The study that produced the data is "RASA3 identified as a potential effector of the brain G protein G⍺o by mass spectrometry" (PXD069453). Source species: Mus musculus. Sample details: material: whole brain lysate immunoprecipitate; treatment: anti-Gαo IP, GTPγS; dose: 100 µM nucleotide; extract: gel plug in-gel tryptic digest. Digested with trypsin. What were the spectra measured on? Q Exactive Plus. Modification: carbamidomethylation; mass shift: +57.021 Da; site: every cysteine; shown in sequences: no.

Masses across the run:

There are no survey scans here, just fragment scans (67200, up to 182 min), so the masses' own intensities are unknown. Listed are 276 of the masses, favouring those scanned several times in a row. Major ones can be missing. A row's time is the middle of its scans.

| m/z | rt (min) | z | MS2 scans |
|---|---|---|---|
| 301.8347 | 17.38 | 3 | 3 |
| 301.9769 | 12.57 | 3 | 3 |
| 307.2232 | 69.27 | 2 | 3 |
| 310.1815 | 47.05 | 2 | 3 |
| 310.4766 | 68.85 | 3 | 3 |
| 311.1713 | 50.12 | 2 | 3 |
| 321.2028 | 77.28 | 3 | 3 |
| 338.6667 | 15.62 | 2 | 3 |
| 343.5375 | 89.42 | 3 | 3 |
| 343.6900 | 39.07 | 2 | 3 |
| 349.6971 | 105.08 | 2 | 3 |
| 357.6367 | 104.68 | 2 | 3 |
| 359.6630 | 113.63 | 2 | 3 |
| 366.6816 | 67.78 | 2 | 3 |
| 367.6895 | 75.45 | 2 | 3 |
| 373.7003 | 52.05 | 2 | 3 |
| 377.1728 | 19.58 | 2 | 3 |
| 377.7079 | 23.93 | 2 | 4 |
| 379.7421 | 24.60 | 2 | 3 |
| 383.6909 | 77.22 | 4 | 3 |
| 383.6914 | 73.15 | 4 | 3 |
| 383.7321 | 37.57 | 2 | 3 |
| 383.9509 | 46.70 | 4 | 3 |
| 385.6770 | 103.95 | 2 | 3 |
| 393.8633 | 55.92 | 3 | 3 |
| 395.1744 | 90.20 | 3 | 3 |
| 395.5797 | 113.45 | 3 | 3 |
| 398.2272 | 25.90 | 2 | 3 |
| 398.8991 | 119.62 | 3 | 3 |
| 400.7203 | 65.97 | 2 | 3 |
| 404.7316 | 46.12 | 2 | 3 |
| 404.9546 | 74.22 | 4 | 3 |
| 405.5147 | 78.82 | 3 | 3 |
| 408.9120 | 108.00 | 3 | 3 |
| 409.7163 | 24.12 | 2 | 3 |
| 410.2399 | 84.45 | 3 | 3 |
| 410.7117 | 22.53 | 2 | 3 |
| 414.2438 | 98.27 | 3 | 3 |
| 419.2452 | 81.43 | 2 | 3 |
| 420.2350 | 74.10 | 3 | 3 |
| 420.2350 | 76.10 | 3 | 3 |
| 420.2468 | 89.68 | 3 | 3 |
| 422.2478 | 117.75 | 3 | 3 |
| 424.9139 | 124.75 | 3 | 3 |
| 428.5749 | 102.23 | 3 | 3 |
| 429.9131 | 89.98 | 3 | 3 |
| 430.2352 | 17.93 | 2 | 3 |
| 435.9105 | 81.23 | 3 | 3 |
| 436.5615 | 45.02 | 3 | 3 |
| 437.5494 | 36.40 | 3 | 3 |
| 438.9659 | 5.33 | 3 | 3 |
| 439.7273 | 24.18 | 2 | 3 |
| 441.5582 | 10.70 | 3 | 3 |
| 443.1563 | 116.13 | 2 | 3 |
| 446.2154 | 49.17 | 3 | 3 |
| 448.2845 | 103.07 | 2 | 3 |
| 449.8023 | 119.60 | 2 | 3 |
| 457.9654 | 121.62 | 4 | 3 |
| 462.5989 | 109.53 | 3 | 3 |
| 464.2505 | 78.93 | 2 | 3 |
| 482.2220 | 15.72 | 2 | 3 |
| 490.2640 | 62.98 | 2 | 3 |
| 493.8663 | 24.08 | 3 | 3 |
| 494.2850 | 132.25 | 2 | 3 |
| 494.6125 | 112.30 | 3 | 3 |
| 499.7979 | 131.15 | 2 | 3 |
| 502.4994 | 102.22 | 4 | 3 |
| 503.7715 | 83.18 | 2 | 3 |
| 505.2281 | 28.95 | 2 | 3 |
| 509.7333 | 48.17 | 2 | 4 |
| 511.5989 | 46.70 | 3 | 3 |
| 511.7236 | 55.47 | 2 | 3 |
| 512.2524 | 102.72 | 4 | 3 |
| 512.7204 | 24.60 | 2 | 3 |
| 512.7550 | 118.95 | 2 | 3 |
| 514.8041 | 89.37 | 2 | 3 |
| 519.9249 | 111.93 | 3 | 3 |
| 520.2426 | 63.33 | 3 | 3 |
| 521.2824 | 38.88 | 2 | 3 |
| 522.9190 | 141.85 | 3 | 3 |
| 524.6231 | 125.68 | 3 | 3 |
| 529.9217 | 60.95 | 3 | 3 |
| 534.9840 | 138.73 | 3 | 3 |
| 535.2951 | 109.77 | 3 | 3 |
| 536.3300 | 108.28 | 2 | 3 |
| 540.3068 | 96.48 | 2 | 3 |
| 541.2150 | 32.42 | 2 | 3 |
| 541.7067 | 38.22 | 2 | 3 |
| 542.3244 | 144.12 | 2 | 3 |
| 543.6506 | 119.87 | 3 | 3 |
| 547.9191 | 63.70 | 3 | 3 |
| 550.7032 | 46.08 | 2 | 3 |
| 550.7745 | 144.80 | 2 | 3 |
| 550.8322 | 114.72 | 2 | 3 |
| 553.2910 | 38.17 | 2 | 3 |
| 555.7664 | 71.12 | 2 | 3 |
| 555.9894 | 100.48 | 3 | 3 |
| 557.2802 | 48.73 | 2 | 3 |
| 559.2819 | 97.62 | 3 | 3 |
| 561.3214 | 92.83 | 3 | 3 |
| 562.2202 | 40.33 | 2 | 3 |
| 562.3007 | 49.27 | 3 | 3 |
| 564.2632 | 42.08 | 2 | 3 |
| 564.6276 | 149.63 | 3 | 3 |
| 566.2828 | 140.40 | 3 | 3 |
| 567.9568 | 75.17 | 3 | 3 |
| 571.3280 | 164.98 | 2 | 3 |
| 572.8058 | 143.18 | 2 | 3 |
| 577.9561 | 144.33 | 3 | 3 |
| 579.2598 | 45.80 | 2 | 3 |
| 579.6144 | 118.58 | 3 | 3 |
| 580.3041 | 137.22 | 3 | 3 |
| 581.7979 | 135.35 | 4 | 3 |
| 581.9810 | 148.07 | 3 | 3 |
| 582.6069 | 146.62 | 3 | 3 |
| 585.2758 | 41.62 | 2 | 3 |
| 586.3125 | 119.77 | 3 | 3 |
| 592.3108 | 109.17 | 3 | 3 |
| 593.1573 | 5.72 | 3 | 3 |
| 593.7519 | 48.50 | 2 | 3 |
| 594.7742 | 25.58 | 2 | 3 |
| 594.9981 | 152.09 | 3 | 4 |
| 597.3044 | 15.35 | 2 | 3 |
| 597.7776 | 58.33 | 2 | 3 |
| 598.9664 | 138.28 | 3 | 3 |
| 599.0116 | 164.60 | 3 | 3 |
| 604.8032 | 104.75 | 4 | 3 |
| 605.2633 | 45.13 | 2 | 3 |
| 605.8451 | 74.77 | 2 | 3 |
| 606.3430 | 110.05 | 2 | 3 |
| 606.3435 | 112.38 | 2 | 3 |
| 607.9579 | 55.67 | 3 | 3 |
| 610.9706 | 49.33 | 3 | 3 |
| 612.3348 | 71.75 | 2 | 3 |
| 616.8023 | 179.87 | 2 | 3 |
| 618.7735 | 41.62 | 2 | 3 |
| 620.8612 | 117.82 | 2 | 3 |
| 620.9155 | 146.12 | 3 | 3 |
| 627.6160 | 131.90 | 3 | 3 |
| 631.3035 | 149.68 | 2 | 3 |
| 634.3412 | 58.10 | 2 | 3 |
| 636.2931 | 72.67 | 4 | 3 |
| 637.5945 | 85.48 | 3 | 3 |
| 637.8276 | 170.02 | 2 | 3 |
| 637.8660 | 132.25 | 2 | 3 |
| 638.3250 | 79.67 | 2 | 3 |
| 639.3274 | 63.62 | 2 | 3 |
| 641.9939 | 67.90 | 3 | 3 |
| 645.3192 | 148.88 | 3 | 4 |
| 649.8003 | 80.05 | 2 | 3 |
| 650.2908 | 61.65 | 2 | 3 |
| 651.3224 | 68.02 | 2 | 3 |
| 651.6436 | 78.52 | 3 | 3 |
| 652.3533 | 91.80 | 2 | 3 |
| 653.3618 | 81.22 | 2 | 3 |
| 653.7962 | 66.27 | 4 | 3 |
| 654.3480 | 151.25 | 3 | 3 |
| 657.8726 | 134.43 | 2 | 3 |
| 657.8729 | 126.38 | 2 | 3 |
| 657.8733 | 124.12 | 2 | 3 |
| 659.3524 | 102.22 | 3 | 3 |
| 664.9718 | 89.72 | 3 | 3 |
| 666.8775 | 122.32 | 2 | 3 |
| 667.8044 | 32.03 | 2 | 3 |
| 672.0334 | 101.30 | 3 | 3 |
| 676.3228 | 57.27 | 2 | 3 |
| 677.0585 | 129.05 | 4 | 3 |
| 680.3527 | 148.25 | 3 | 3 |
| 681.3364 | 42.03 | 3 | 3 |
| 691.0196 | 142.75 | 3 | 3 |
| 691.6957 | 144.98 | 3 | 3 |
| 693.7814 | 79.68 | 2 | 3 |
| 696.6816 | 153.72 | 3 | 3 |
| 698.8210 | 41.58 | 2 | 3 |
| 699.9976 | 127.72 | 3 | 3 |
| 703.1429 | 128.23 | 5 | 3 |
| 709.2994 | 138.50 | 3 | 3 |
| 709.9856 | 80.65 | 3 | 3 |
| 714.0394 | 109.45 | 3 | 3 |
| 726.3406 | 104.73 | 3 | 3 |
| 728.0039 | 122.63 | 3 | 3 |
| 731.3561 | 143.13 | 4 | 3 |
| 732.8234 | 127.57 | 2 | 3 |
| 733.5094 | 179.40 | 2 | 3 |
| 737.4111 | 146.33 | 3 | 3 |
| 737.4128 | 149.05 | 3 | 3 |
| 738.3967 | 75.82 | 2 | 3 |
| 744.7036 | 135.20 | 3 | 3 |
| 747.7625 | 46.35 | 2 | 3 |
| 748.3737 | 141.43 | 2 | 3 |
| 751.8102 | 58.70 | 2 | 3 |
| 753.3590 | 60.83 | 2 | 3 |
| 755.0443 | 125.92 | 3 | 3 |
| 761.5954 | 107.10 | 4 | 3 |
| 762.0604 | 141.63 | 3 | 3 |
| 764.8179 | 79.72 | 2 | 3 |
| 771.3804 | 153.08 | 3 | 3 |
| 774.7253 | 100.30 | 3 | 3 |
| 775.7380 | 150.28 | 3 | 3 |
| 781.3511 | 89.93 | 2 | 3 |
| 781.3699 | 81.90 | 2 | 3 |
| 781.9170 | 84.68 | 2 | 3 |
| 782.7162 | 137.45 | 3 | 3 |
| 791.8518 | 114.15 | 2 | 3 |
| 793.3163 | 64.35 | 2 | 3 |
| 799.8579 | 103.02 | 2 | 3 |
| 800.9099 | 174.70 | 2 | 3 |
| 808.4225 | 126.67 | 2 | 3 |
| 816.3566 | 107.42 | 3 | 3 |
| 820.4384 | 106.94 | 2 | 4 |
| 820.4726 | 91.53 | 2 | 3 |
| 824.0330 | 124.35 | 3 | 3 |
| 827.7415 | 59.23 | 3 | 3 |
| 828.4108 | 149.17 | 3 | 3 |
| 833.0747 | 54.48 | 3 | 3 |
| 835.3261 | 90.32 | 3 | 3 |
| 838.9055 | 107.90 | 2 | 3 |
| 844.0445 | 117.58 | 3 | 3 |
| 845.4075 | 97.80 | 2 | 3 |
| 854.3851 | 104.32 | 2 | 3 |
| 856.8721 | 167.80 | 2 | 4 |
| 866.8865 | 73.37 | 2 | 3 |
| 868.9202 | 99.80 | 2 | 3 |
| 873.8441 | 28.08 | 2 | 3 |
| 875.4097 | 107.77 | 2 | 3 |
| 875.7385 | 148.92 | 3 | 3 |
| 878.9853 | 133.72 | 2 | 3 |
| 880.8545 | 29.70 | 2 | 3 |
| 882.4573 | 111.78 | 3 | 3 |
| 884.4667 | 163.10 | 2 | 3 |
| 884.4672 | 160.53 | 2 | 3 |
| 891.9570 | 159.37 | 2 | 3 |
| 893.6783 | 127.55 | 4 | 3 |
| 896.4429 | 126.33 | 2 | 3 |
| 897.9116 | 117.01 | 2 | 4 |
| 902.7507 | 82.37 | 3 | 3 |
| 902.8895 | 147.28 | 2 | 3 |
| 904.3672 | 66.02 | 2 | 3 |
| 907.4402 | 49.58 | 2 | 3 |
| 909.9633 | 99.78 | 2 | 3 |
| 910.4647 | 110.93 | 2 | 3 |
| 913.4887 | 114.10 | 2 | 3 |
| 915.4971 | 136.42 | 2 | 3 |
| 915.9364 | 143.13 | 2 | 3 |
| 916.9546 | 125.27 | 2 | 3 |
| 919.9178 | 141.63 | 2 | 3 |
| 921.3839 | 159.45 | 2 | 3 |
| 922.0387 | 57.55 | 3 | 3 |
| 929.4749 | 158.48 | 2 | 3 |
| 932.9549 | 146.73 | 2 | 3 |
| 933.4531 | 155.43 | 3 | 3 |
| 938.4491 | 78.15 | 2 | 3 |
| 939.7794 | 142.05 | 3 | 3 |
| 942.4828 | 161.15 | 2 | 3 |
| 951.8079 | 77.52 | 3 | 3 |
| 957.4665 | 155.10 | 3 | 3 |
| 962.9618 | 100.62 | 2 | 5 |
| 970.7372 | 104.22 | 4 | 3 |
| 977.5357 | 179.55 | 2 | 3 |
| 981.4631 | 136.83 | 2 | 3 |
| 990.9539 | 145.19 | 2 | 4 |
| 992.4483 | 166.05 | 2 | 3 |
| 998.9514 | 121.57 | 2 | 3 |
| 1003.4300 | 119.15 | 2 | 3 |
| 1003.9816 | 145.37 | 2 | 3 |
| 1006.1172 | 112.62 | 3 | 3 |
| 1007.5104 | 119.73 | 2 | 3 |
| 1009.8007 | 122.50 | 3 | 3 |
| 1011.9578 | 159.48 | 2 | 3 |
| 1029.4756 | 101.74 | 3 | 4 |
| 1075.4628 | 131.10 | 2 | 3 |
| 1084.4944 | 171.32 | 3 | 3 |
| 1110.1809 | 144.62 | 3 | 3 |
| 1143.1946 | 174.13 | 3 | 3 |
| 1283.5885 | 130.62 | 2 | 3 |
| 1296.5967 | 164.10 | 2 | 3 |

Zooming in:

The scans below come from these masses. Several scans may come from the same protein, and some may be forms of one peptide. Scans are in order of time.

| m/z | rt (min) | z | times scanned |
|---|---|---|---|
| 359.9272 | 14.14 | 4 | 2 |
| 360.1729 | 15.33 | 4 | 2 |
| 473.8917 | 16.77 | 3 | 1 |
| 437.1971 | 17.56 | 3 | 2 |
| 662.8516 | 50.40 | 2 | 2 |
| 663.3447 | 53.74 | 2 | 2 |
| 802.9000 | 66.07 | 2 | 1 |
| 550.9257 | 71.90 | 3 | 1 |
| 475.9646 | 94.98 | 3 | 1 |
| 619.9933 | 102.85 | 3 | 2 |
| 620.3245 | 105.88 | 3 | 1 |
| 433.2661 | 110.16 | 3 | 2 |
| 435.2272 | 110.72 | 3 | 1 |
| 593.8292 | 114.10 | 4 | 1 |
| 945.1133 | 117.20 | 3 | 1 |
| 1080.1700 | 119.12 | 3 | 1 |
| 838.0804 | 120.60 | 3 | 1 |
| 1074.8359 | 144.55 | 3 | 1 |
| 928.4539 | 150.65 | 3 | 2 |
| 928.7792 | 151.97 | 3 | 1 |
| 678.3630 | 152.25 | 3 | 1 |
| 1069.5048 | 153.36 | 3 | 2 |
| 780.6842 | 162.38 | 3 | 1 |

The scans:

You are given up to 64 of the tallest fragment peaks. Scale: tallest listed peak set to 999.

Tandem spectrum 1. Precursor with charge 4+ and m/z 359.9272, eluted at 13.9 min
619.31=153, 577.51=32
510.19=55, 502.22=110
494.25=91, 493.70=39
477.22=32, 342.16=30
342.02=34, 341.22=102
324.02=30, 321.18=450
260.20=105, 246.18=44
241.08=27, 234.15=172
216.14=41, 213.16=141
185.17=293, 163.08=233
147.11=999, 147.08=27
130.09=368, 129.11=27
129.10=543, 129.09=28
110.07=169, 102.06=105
Suggested sequence: KNNHHEENISSK
Confidence in the match: 0.90
Matched peaks: 147.11 y1, 234.15 y2, 321.18 y3, 494.25 b4, 502.22 b8^2, 129.10 y1-18, 130.09 y1-17, 216.14 y2-18, 477.22 b4-17, 510.19 int(HEEN), 102.06 immonium E, 110.07 immonium H

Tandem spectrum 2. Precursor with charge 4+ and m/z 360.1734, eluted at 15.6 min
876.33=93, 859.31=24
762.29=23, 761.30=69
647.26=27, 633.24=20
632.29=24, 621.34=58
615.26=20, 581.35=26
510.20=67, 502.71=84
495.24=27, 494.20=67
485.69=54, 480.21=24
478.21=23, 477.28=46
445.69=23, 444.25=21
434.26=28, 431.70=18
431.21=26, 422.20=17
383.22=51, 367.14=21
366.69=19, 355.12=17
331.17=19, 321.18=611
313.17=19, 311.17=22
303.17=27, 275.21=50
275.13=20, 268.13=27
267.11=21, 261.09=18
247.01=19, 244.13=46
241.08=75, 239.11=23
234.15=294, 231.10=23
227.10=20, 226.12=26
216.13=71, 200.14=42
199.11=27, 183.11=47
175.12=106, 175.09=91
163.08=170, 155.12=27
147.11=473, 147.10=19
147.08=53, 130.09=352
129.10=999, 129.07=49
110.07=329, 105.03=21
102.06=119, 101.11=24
Against scan 1, the neutral mass is about 0.98 Da heavier. The peaks in common include that scan's y1, y2 and y3. Shifted by that mass, divided by the ion's charge: scan 1's b4 to 495.24, b8^2 to 502.71.
Suggested sequence: KN(+0.98)NHHEENISSK
Confidence in the match: 0.95
Matched peaks: 147.11 y1, 234.15 y2, 321.18 y3, 434.26 y4, 244.13 b2, 495.24 b4, 632.29 b5, 445.69 b7^2, 502.71 b8^2, 129.10 y1-18, 130.09 y1-17, 303.17 y3-18, 226.12 b2-18, 227.10 b2-17, 478.21 b4-17, 239.11 b4-18^2, 615.26 b5-17, 494.20 b8-17^2, 101.11 a1, 216.13 a2, 267.11 int(HE), 275.13 int(HH), 367.14 int(N(+0.98)NH), 510.20 int(HEEN), 102.06 immonium E, 110.07 immonium H

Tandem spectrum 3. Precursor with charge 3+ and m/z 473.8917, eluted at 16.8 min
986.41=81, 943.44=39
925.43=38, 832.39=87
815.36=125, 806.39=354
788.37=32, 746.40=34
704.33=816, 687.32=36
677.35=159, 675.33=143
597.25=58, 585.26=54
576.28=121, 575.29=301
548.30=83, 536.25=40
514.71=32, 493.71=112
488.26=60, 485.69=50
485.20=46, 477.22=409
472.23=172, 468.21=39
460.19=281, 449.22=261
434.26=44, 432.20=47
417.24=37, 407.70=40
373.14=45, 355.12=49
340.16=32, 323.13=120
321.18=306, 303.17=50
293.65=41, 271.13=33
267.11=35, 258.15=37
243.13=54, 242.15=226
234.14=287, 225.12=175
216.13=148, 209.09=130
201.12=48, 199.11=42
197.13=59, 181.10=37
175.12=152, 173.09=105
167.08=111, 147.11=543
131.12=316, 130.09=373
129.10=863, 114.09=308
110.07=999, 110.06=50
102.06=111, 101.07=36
Against scan 1, this peptide measures about 17.03 Da lighter. Shared peaks include scan 1's y1, y2 and y3. Moved by the same mass, divided by the ion's charge: that scan's b4 to 477.22, b8^2 to 493.71.
Suggested sequence: KN(-17.03)NHHEENISSK
Confidence in the match: 0.65
Other possibilities: KNN(-17.03)HHEENISSK, 0.10
Same sequence; the site is what is uncertain.
Matched peaks for the first candidate: 147.11 y1, 234.14 y2, 321.18 y3, 434.26 y4, 548.30 y5, 677.35 y6, 806.39 y7, 943.44 y8, 472.23 y8^2, 340.16 b3, 477.22 b4, 986.41 b8, 493.71 b8^2, 129.10 y1-18, 130.09 y1-17, 216.13 y2-18, 303.17 y3-18, 788.37 y7-18, 925.43 y8-18, 209.09 b2-17, 323.13 b3-17, 460.19 b4-17, 597.25 b5-17, 485.20 b8-17^2, 585.26 b10-17^2, 449.22 a4, 468.21 parent-17^3, 201.12 int(IS), 267.11 int(HE), 355.12 int(EEN-18), 373.14 int(EEN), 102.06 immonium E, 110.07 immonium H, 485.69 b8-17^2 iso1

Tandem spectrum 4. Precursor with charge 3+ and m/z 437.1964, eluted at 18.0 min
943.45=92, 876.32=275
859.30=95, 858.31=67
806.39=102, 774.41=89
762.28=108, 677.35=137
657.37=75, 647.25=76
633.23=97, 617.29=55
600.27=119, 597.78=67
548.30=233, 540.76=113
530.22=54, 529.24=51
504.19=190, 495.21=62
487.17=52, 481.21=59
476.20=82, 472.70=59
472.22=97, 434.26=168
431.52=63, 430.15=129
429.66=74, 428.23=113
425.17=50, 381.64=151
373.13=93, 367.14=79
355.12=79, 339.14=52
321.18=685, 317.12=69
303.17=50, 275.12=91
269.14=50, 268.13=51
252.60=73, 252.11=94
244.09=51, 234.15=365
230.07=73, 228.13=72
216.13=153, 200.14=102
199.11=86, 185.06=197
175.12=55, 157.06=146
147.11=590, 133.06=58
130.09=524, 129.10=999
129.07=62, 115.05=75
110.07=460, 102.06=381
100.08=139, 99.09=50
Compared with scan 2, the neutral mass is about 128.10 Da lighter. Shared peaks include scan 2's y1, y2, y3 and y4. Shifted by that mass, divided by the ion's charge: that scan's b4 to 367.14 (b3 here), b5 to 504.19 (b4 here), b7^2 to 381.64 (b6^2 here).
Suggested sequence: N(+0.98)NHHEENISSK
Confidence in the match: 0.65
Other possibilities: NN(+0.98)HHEENISSK, 0.35
Same sequence; the site is what is uncertain.
Matched peaks for the first candidate: 147.11 y1, 234.15 y2, 321.18 y3, 434.26 y4, 548.30 y5, 677.35 y6, 806.39 y7, 943.45 y8, 540.76 y9^2, 597.78 y10^2, 230.07 b2, 367.14 b3, 504.19 b4, 252.60 b4^2, 633.23 b5, 317.12 b5^2, 762.28 b6, 381.64 b6^2, 876.32 b7, 495.21 b8^2, 129.10 y1-18, 130.09 y1-17, 216.13 y2-18, 303.17 y3-18, 487.17 b4-17, 373.13 b6-17^2, 858.31 b7-18, 859.30 b7-17, 429.66 b7-18^2, 430.15 b7-17^2, 339.14 a3, 476.20 a4, 431.52 parent-17^3, 200.14 int(NI-28), 228.13 int(NI), 244.09 int(EN), 252.11 int(NH), 275.12 int(HH), 102.06 immonium E, 110.07 immonium H

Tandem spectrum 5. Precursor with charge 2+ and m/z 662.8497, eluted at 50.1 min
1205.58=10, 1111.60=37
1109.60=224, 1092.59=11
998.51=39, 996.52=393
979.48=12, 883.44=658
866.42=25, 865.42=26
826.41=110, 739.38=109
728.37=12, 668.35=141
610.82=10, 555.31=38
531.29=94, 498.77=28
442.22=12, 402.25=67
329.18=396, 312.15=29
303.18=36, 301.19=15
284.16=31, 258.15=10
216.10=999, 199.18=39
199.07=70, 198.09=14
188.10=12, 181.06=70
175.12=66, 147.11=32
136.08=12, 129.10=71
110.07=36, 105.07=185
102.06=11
Suggested sequence: SQLLGSAHEVQR
Confidence in the match: 0.99
Matched peaks: 175.12 y1, 303.18 y2, 402.25 y3, 531.29 y4, 668.35 y5, 739.38 y6, 826.41 y7, 883.44 y8, 442.22 y8^2, 996.52 y9, 498.77 y9^2, 1109.60 y10, 555.31 y10^2, 216.10 b2, 329.18 b3, 865.42 y8-18, 866.42 y8-17, 610.82 y11-17^2, 198.09 b2-18, 199.07 b2-17, 312.15 b3-17, 188.10 a2, 301.19 a3, 258.15 int(LGS), 102.06 immonium E, 110.07 immonium H

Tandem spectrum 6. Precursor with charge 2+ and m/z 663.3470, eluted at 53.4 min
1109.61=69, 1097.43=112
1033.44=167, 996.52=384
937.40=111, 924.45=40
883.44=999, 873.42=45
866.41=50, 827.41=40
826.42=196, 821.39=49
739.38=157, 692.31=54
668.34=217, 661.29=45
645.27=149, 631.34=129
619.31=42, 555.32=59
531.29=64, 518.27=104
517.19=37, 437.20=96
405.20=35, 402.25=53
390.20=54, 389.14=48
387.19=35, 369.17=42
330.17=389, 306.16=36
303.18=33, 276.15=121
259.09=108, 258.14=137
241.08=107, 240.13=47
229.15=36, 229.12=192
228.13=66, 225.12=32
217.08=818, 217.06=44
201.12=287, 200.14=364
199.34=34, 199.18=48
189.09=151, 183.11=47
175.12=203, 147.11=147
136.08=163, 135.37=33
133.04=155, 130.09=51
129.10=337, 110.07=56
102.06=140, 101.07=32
Relative to scan 5, this peptide measures about 0.99 Da heavier. The peaks in common include that scan's y3, y4, y5, y6, y7, y8, y9 and y10.
Suggested sequence: SQ(+0.98)LLGSAHEVQR
Confidence in the match: 0.98
Matched peaks: 175.12 y1, 303.18 y2, 402.25 y3, 531.29 y4, 668.34 y5, 739.38 y6, 826.42 y7, 883.44 y8, 996.52 y9, 1109.61 y10, 217.08 b2, 330.17 b3, 924.45 b9, 405.20 y7-17^2, 866.41 y8-17, 189.09 a2, 200.14 int(VQ-28), 201.12 int(EV-28), 228.13 int(VQ), 229.12 int(EV), 240.13 int(LGS-18), 258.14 int(LGS), 101.07 immonium Q, 102.06 immonium E, 110.07 immonium H

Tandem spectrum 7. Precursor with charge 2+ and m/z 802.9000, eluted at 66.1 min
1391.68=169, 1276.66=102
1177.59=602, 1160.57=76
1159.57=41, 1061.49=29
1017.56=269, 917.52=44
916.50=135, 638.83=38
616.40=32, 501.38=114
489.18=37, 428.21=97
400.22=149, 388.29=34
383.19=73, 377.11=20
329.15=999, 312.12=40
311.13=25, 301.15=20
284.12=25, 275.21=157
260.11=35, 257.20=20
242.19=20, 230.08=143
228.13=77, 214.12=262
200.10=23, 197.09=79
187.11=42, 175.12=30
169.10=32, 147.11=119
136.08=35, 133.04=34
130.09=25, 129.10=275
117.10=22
Suggested sequence: VNDVCTN(+0.98)GQDLIKK
Confidence in the match: 0.70
Other possibilities: VNDVCTNGQ(+0.98)DLIKK, 0.25
Same sequence; the site is what is uncertain.
Matched peaks for the first candidate: 147.11 y1, 275.21 y2, 388.29 y3, 501.38 y4, 616.40 y5, 916.50 y8, 1017.56 y9, 1177.59 y10, 1276.66 y11, 638.83 y11^2, 1391.68 y12, 214.12 b2, 329.15 b3, 428.21 b4, 129.10 y1-18, 130.09 y1-17, 257.20 y2-18, 1159.57 y10-18, 197.09 b2-17, 311.13 b3-18, 312.12 b3-17, 301.15 a3, 400.22 a4, 230.08 int(ND), 242.19 int(IK), 260.11 int(VC), 377.11 int(CTN(+0.98)), 489.18 int(NDVC), 133.04 immonium C(cam)

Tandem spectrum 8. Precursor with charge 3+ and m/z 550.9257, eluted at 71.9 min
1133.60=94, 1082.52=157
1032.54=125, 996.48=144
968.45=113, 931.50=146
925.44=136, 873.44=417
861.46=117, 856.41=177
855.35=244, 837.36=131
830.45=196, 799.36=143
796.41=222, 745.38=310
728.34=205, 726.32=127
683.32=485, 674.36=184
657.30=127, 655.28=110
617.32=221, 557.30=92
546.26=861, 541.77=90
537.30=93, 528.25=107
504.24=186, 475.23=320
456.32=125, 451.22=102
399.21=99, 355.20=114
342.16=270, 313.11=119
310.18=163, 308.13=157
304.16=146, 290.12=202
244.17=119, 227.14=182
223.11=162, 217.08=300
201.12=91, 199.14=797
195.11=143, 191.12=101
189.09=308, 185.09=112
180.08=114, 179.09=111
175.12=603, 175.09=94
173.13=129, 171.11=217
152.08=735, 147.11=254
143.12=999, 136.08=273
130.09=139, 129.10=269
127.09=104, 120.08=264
Suggested sequence: (+42.01)-HQAFEAELHANADR
Confidence in the match: 0.85
Matched peaks: 175.12 y1, 475.23 y4, 546.26 y5, 683.32 y6, 342.16 y6^2, 796.41 y7, 925.44 y8, 996.48 y9, 180.08 b1, 308.13 b2, 655.28 b5, 726.32 b6, 855.35 b7, 968.45 b8, 528.25 y5-18, 290.12 b2-18, 152.08 a1, 120.08 immonium F

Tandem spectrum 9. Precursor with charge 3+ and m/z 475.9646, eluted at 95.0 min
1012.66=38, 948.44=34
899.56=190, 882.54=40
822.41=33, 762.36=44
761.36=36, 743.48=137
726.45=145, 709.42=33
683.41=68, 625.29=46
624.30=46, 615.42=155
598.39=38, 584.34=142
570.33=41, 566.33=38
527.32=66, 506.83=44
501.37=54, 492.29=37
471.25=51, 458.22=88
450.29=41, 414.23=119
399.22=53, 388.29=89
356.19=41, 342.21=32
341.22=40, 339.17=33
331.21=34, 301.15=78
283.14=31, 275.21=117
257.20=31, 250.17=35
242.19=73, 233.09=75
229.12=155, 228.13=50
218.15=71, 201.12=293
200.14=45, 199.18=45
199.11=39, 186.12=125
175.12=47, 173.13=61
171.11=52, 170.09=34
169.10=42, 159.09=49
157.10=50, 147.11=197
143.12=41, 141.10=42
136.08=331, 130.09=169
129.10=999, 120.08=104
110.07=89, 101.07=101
Suggested sequence: GKDLIGVQNLLKK
Confidence in the match: 0.99
Matched peaks: 147.11 y1, 275.21 y2, 388.29 y3, 501.37 y4, 615.42 y5, 743.48 y6, 899.56 y8, 450.29 y8^2, 506.83 y9^2, 186.12 b2, 301.15 b3, 414.23 b4, 527.32 b5, 584.34 b6, 683.41 b7, 342.21 b7^2, 129.10 y1-18, 130.09 y1-17, 257.20 y2-18, 598.39 y5-17, 726.45 y6-17, 882.54 y8-17, 169.10 b2-17, 283.14 b3-18, 199.11 b4-17^2, 566.33 b6-18, 341.22 int(NLL), 356.19 int(QNL), 399.22 int(DLIG), 101.07 immonium Q

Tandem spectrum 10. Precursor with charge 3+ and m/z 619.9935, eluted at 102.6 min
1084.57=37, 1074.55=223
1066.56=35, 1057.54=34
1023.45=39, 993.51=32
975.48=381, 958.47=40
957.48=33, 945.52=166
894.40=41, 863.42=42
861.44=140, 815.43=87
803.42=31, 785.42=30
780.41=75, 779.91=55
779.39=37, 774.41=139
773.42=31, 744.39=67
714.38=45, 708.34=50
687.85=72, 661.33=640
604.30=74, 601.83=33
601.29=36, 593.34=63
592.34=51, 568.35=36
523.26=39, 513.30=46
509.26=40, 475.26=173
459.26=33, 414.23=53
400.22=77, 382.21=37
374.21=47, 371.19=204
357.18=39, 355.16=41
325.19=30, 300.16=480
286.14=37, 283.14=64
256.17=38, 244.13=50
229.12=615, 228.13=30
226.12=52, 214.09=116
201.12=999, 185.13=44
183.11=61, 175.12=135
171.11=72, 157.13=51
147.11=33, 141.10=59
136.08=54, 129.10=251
Suggested sequence: DLAALGDKVNSLGETAQR
Confidence in the match: 0.99
Matched peaks: 175.12 y1, 374.21 y3, 475.26 y4, 604.30 y5, 661.33 y6, 774.41 y7, 861.44 y8, 975.48 y9, 1074.55 y10, 601.83 y11^2, 687.85 y13^2, 744.39 y14^2, 779.91 y15^2, 815.43 y16^2, 229.12 b2, 300.16 b3, 371.19 b4, 1084.57 b11, 957.48 y9-18, 958.47 y9-17, 1066.56 b11-18, 201.12 a2, 157.13 int(LA-28), 171.11 int(LG), 185.13 int(LA), 244.13 int(DK), 256.17 int(LAA), 400.22 int(GDKV), 414.23 int(LGDK), 780.41 y15^2 iso1

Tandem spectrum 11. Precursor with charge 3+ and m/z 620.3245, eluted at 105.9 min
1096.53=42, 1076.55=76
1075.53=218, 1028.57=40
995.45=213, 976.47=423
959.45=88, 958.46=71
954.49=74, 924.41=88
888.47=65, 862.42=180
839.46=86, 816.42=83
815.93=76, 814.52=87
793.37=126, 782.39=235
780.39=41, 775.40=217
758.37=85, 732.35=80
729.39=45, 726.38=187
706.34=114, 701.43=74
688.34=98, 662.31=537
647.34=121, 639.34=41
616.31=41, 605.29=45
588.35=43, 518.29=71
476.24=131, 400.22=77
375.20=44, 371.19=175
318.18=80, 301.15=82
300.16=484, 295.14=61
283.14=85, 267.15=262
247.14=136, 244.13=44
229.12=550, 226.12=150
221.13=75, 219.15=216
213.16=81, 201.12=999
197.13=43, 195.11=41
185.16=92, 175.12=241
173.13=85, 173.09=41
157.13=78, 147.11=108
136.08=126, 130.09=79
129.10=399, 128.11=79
Compared with scan 10, this peptide measures about 0.99 Da heavier. Recurring here: that scan's b2, b3, b4 and y1. Shifted by that mass: that scan's y4 to 476.24, y5 to 605.29, y6 to 662.31, y7 to 775.40, y8 to 862.42.
Suggested sequence: DLAALGDKVNSLGETAQ(+0.98)R
Confidence in the match: 0.98
Matched peaks: 175.12 y1, 375.20 y3, 476.24 y4, 605.29 y5, 662.31 y6, 775.40 y7, 862.42 y8, 976.47 y9, 1075.53 y10, 688.34 y13^2, 780.39 y15^2, 815.93 y16^2, 229.12 b2, 300.16 b3, 371.19 b4, 758.37 y7-17, 958.46 y9-18, 959.45 y9-17, 201.12 a2, 173.09 int(TA), 244.13 int(DK), 400.22 int(GDKV), 816.42 y16^2 iso1

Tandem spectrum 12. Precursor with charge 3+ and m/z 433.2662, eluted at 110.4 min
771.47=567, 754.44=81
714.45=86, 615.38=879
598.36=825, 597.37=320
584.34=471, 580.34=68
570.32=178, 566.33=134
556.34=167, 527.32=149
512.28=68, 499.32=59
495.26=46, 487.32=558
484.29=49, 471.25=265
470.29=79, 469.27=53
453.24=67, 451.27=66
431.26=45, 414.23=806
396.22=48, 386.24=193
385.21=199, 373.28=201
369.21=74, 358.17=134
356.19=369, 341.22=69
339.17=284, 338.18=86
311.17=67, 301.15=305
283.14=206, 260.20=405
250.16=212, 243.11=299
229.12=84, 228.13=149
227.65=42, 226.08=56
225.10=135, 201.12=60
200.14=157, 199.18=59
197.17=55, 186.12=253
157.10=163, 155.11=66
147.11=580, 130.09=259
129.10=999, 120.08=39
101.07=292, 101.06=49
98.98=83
Against scan 9, this peptide measures about 128.10 Da lighter. The peaks in common include that scan's b2, b3, b4, b5, b6 and y1. Shifted by that mass: that scan's y3 to 260.20 (y2 here), y4 to 373.28 (y3 here), y5 to 487.32 (y4 here), y6 to 615.38 (y5 here), y8 to 771.47 (y7 here).
Suggested sequence: GKDLIGVQNLLK
Confidence in the match: 0.99
Matched peaks: 147.11 y1, 260.20 y2, 373.28 y3, 487.32 y4, 615.38 y5, 714.45 y6, 771.47 y7, 386.24 y7^2, 499.32 y9^2, 186.12 b2, 301.15 b3, 414.23 b4, 527.32 b5, 584.34 b6, 129.10 y1-18, 130.09 y1-17, 470.29 y4-17, 598.36 y5-17, 754.44 y7-17, 283.14 b3-18, 396.22 b4-18, 566.33 b6-18, 556.34 a6, 157.10 int(GV), 200.14 int(VQ-28), 201.12 int(DL-28), 228.13 int(VQ), 229.12 int(DL), 243.11 int(QN), 341.22 int(NLL), 356.19 int(QNL), 469.27 int(QNLL), 101.07 immonium Q

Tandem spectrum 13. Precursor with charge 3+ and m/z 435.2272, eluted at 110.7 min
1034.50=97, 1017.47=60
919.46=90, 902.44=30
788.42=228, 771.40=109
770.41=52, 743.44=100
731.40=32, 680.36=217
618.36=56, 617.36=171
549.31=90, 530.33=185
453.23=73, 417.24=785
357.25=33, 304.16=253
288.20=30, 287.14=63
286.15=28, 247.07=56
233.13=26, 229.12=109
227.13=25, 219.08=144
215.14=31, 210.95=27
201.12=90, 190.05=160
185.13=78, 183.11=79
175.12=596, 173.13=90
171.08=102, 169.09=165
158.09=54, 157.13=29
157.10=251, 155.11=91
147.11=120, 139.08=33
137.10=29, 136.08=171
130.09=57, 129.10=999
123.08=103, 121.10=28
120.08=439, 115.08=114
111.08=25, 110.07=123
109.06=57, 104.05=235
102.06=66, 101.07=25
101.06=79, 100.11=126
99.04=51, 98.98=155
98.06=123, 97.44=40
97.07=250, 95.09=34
Suggested sequence: GVIDMGNSLIER
Confidence in the match: 0.99
Matched peaks: 175.12 y1, 304.16 y2, 417.24 y3, 530.33 y4, 617.36 y5, 731.40 y6, 788.42 y7, 919.46 y8, 1034.50 y9, 157.10 b2, 158.09 y1-17, 286.15 y2-18, 287.14 y2-17, 770.41 y7-18, 771.40 y7-17, 902.44 y8-17, 1017.47 y9-17, 129.10 a2, 173.13 int(SL-28), 183.11 int(SL-18), 201.12 int(SL), 219.08 int(DM-28), 229.12 int(ID), 247.07 int(DM), 102.06 immonium E, 104.05 immonium M

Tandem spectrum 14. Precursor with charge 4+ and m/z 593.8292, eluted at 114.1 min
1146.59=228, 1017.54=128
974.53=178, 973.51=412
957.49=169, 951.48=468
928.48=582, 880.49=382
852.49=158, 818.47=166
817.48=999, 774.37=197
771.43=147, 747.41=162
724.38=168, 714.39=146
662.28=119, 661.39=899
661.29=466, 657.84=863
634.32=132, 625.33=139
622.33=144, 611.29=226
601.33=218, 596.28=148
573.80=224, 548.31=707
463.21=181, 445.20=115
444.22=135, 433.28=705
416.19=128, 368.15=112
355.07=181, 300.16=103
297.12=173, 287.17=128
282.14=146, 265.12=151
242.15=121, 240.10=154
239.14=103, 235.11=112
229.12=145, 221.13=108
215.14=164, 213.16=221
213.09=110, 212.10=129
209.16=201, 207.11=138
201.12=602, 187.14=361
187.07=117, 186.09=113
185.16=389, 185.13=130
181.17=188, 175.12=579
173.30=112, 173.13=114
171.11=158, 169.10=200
Suggested sequence: (+26.02)-RLEAELAAHEPAIQGVLDTGKK
Confidence in the match: 0.75
Matched peaks: 433.28 y4, 548.31 y5, 661.39 y6, 817.48 y8, 974.53 y19^2, 625.33 b5, 880.49 b8, 1017.54 b9, 1146.59 b10, 573.80 b10^2, 622.33 b11^2, 657.84 b12^2, 714.39 b13^2, 852.49 a8, 287.17 int(TGK)

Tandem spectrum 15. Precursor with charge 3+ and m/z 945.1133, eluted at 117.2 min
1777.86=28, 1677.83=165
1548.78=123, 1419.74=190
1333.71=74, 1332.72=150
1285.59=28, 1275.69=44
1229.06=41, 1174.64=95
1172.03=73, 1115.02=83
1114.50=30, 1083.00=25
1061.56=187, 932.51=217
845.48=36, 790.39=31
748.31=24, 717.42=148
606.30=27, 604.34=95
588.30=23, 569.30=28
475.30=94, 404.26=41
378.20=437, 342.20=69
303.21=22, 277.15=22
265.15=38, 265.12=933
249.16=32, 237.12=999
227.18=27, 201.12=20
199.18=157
Suggested sequence: TYLLDGSCM(+15.99)VEESGTLESQLEATKR
Confidence in the match: 0.99
Matched peaks: 303.21 y2, 404.26 y3, 475.30 y4, 604.34 y5, 717.42 y6, 845.48 y7, 932.51 y8, 1061.56 y9, 1174.64 y10, 1275.69 y11, 1332.72 y12, 1419.74 y13, 1548.78 y14, 1677.83 y15, 1114.50 y20^2, 1172.03 y21^2, 265.12 b2, 378.20 b3, 588.30 b5-18, 237.12 a2, 199.18 int(LL-28), 227.18 int(LL), 249.16 int(YL-28), 277.15 int(YL), 342.20 int(LLD)

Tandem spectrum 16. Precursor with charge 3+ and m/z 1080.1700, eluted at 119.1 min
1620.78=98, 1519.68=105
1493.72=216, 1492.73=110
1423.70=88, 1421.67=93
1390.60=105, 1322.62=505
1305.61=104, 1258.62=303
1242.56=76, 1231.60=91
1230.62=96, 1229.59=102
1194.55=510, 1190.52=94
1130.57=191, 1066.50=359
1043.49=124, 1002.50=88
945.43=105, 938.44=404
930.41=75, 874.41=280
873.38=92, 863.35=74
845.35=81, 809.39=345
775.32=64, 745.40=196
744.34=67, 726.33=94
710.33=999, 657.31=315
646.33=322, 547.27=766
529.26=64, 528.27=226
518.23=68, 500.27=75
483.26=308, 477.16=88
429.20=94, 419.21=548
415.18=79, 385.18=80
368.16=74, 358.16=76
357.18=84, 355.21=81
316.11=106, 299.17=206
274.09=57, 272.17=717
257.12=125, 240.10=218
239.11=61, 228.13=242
Suggested sequence: VAEDLESEGLM(+15.99)AEEVQAVQQQEVYGAM(+15.99)PR
Confidence in the match: 0.99
Matched peaks: 272.17 y2, 419.21 y3, 547.27 y5, 710.33 y6, 809.39 y7, 938.44 y8, 1066.50 y9, 1194.55 y10, 1322.62 y11, 1421.67 y12, 1492.73 y13, 1620.78 y14, 415.18 b4, 528.27 b5, 657.31 b6, 744.34 b7, 873.38 b8, 930.41 b9, 1043.49 b10, 1190.52 b11, 1390.60 b13, 483.26 y5-64, 646.33 y6-64, 745.40 y7-64, 1002.50 y9-64, 1258.62 y11-64, 726.33 b7-18, 500.27 a5, 228.13 int(VQ), 257.12 int(QQ), 299.17 int(VQA), 316.11 int(AED), 357.18 int(EVQ), 358.16 int(EDL), 385.18 int(QQQ), 429.20 int(AEDL), 477.16 int(M(+15.99)AEE)

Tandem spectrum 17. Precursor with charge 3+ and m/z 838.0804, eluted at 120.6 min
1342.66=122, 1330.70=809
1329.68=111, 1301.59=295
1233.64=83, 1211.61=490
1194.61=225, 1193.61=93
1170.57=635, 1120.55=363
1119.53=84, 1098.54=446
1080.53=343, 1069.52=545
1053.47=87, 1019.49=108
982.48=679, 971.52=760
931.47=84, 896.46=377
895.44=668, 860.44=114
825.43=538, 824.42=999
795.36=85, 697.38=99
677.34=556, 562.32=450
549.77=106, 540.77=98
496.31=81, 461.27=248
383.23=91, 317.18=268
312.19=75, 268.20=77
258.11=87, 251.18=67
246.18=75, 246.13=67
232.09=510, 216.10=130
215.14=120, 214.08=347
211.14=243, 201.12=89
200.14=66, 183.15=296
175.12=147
Suggested sequence: (+26.02)-LKDLNSQADSLMTSSAFDTSQVK
Confidence in the match: 0.75
Matched peaks: 246.18 y2, 461.27 y4, 562.32 y5, 677.34 y6, 824.42 y7, 895.44 y8, 982.48 y9, 1069.52 y10, 1170.57 y11, 1301.59 y12, 268.20 b2, 383.23 b3, 496.31 b4, 697.38 b6, 825.43 b7, 1098.54 b10, 549.77 b10^2, 1211.61 b11, 1342.66 b12, 251.18 b2-17, 1080.53 b10-18, 540.77 b10-18^2, 1193.61 b11-18, 1194.61 b11-17, 201.12 int(SL), 216.10 int(SQ)

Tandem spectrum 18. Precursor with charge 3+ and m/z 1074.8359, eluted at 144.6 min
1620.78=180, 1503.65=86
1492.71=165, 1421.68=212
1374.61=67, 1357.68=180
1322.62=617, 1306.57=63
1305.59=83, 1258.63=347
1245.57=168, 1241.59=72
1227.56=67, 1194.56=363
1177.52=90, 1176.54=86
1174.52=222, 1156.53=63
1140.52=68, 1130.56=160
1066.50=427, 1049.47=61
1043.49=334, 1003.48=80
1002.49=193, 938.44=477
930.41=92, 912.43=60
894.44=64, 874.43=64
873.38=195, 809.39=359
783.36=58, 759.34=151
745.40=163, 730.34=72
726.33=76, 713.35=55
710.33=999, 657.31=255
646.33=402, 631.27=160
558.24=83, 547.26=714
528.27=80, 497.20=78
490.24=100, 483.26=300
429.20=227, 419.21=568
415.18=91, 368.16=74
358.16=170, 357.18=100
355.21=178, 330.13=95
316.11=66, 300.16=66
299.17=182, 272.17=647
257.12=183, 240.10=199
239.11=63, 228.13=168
Against scan 16, the neutral mass is about 16.00 Da lighter. Shared peaks include scan 16's y7, y8, y9, y10, y11, y12, y13 and y14. Shifted by that mass: scan 16's b11 to 1174.52, b13 to 1374.61.
Suggested sequence: VAEDLESEGLMAEEVQAVQQQEVYGAM(+15.99)PR
Confidence in the match: 0.99
Matched peaks: 272.17 y2, 419.21 y3, 490.24 y4, 547.26 y5, 710.33 y6, 809.39 y7, 938.44 y8, 1066.50 y9, 1194.56 y10, 1322.62 y11, 1421.68 y12, 1492.71 y13, 1620.78 y14, 300.16 b3, 415.18 b4, 528.27 b5, 657.31 b6, 873.38 b8, 930.41 b9, 1043.49 b10, 1174.52 b11, 1245.57 b12, 1374.61 b13, 1503.65 b14, 355.21 y3-64, 646.33 y6-64, 745.40 y7-64, 1049.47 y9-17, 1130.56 y10-64, 1176.54 y10-18, 1177.52 y10-17, 1305.59 y11-17, 1357.68 y12-64, 726.33 b7-18, 1156.53 b11-18, 1227.56 b12-18, 228.13 int(VQ), 257.12 int(QQ), 299.17 int(VQA), 316.11 int(AED), 330.13 int(AEE), 357.18 int(EVQ), 358.16 int(EDL), 429.20 int(AEDL)

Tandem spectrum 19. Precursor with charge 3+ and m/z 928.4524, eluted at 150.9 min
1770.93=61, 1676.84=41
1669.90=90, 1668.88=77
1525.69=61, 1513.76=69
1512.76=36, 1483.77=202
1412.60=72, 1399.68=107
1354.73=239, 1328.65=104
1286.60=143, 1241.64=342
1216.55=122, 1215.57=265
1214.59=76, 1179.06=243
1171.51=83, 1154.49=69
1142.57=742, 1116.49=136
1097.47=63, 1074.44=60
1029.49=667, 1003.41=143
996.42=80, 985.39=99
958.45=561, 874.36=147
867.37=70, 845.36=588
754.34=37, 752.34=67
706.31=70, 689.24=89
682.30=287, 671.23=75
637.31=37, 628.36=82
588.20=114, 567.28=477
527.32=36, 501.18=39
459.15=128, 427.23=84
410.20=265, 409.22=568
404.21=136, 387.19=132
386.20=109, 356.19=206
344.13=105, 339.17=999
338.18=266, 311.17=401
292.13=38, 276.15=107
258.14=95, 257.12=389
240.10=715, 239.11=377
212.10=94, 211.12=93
Suggested sequence: QQVAPMDDETGKELVLALYDYQEK
Confidence in the match: 0.99
Matched peaks: 276.15 y2, 404.21 y3, 567.28 y4, 682.30 y5, 845.36 y6, 958.45 y7, 1029.49 y8, 1142.57 y9, 1241.64 y10, 1354.73 y11, 1483.77 y12, 1668.88 y14, 1179.06 y20^2, 1214.59 y21^2, 257.12 b2, 356.19 b3, 427.23 b4, 258.14 y2-18, 386.20 y3-18, 387.19 y3-17, 239.11 b2-18, 240.10 b2-17, 338.18 b3-18, 339.17 b3-17, 409.22 b4-18, 410.20 b4-17, 637.31 b6-18, 752.34 b7-18, 867.37 b8-18, 1097.47 b10-18, 1412.60 b13-17, 706.31 b13-18^2, 1525.69 b14-17, 292.13 int(YQ), 344.13 int(PMD), 459.15 int(PMDD), 588.20 int(PMDDE), 689.24 int(PMDDET)

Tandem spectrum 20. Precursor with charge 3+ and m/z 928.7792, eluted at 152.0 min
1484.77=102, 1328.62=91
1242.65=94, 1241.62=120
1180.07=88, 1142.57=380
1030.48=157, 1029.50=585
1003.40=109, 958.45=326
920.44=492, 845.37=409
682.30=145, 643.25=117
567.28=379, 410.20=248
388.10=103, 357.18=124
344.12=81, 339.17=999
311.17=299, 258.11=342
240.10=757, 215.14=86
Relative to scan 19, this peptide measures about 0.98 Da heavier. Recurring here: that scan's y4, y5, y6, y7, y8, y9 and y10. Shifted by that mass: scan 19's b2 to 258.11, b3 to 357.18.
Suggested sequence: Q(+0.98)QVAPMDDETGKELVLALYDYQEK
Confidence in the match: 0.85
Matched peaks: 567.28 y4, 682.30 y5, 845.37 y6, 958.45 y7, 1029.50 y8, 1142.57 y9, 1241.62 y10, 258.11 b2, 357.18 b3, 240.10 b2-18, 339.17 b3-18, 410.20 b4-18

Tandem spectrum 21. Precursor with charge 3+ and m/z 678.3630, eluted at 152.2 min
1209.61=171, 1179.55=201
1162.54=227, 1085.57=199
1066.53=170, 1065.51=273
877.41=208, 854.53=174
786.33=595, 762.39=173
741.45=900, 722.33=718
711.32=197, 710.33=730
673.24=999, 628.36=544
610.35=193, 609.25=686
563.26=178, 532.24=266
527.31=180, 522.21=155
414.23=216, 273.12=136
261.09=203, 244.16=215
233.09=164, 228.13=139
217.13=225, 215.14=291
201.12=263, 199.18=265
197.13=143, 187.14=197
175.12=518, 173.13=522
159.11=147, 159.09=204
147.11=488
Suggested sequence: KGDILTLLNSTN(+0.98)KDWWK
Confidence in the match: 0.95
Matched peaks: 147.11 y1, 762.39 y5, 877.41 y6, 1065.51 y8, 1179.55 y9, 414.23 b4, 527.31 b5, 628.36 b6, 741.45 b7, 854.53 b8, 1162.54 y9-17, 610.35 b6-18, 159.09 immonium W

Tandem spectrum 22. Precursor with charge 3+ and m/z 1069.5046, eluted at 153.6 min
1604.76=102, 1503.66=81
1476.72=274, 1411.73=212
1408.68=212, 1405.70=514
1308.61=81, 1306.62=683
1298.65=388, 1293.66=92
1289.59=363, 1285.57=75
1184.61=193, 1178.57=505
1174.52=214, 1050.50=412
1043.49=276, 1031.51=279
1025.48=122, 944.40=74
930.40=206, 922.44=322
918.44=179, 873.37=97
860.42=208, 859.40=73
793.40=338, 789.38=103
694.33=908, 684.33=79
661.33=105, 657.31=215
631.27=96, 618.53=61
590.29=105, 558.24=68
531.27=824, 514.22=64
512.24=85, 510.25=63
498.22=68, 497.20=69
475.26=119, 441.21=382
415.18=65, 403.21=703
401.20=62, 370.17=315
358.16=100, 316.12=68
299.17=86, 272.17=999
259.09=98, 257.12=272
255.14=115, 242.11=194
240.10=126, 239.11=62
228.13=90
Compared with scan 18, the neutral mass is about 15.99 Da lighter. Shared peaks include scan 18's b4, b6, b9, b10, b14 and y2. Shifted by that mass: that scan's y3 to 403.21, y5 to 531.27, y6 to 694.33, y7 to 793.40, y8 to 922.44.
Suggested sequence: VAEDLESEGLMAEEVQAVQQQEVYGAMPR
Confidence in the match: 0.99
Matched peaks: 272.17 y2, 403.21 y3, 531.27 y5, 694.33 y6, 793.40 y7, 922.44 y8, 1050.50 y9, 1306.62 y11, 1476.72 y13, 415.18 b4, 657.31 b6, 930.40 b9, 1043.49 b10, 1503.66 b14, 255.14 y2-17, 1289.59 y11-17, 1025.48 b10-18, 228.13 int(VQ), 257.12 int(QQ), 259.09 int(EE), 299.17 int(VQA), 316.12 int(AED), 358.16 int(EDL), 514.22 int(QQQE)

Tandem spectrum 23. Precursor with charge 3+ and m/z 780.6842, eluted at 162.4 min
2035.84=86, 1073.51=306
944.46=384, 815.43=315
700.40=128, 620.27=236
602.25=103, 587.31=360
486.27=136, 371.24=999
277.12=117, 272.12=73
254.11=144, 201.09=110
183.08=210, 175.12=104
Suggested sequence: (+42.01)-ASAFNSWFENAEEDLTDPVR
Confidence in the match: 0.90
Matched peaks: 175.12 y1, 371.24 y3, 486.27 y4, 587.31 y5, 700.40 y6, 815.43 y7, 944.46 y8, 1073.51 y9, 201.09 b2, 272.12 b3, 620.27 b6, 183.08 b2-18, 254.11 b3-18, 602.25 b6-18, 277.12 int(FE)

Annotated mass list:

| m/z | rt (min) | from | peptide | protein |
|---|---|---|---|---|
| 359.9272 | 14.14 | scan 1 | KNNHHEENISSK | Sptan1 |
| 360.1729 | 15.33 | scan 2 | KN(+0.98)NHHEENISSK | Sptan1 |
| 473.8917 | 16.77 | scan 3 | KN(-17.03)NHHEENISSK (uncertain) | Sptan1, if the peptide is right |
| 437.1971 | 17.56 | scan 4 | N(+0.98)NHHEENISSK (site uncertain) | Sptan1 |
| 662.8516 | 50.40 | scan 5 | SQLLGSAHEVQR | Sptan1 |
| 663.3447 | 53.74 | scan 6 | SQ(+0.98)LLGSAHEVQR | Sptan1 |
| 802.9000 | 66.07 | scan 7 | VNDVCTN(+0.98)GQDLIKK (site uncertain) | Sptan1 |
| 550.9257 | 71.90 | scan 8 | (+42.01)-HQAFEAELHANADR | Sptan1 |
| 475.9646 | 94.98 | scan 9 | GKDLIGVQNLLKK | Sptan1 |
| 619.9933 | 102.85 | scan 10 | DLAALGDKVNSLGETAQR | Sptan1 |
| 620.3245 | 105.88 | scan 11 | DLAALGDKVNSLGETAQ(+0.98)R | Sptan1 |
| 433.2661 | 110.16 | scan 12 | GKDLIGVQNLLK | Sptan1 |
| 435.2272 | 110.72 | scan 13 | GVIDMGNSLIER | Sptan1 |
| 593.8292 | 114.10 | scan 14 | (+26.02)-RLEAELAAHEPAIQGVLDTGKK (uncertain) | Sptan1, if the peptide is right |
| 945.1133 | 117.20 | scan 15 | TYLLDGSCM(+15.99)VEESGTLESQLEATKR | Sptan1 |
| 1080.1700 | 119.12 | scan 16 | VAEDLESEGLM(+15.99)AEEVQAVQQQEVYGAM(+15.99)PR | Sptan1 |
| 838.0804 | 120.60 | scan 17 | (+26.02)-LKDLNSQADSLMTSSAFDTSQVK (uncertain) | Sptan1, if the peptide is right |
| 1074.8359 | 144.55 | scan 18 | VAEDLESEGLMAEEVQAVQQQEVYGAM(+15.99)PR | Sptan1 |
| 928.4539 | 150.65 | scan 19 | QQVAPMDDETGKELVLALYDYQEK | Sptan1 |
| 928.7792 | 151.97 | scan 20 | Q(+0.98)QVAPMDDETGKELVLALYDYQEK | Sptan1 |
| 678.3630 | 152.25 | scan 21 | KGDILTLLNSTN(+0.98)KDWWK | Sptan1 |
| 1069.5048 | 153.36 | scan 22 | VAEDLESEGLMAEEVQAVQQQEVYGAMPR | Sptan1 |
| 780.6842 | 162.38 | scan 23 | (+42.01)-ASAFNSWFENAEEDLTDPVR | Sptan1 |

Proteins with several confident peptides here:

- Scans 1, 2, 4, 5, 6, 7, 8, 9, 10, 11, 12, 13, 15, 16, 18, 19, 20, 21, 22 and 23: 14 peptides of Spectrin alpha chain, non-erythrocytic 1 (Sptan1, P16546). These scans cover residues 813-825, 958-981, 990-1006, 1153-1181, 1226-1237, 1281-1298, 1592-1605, 1608-1619, 1926-1950, 2100-2119 and 2226-2250 of its 2472 residues. Scans 3, 14 and 17 may belong here too.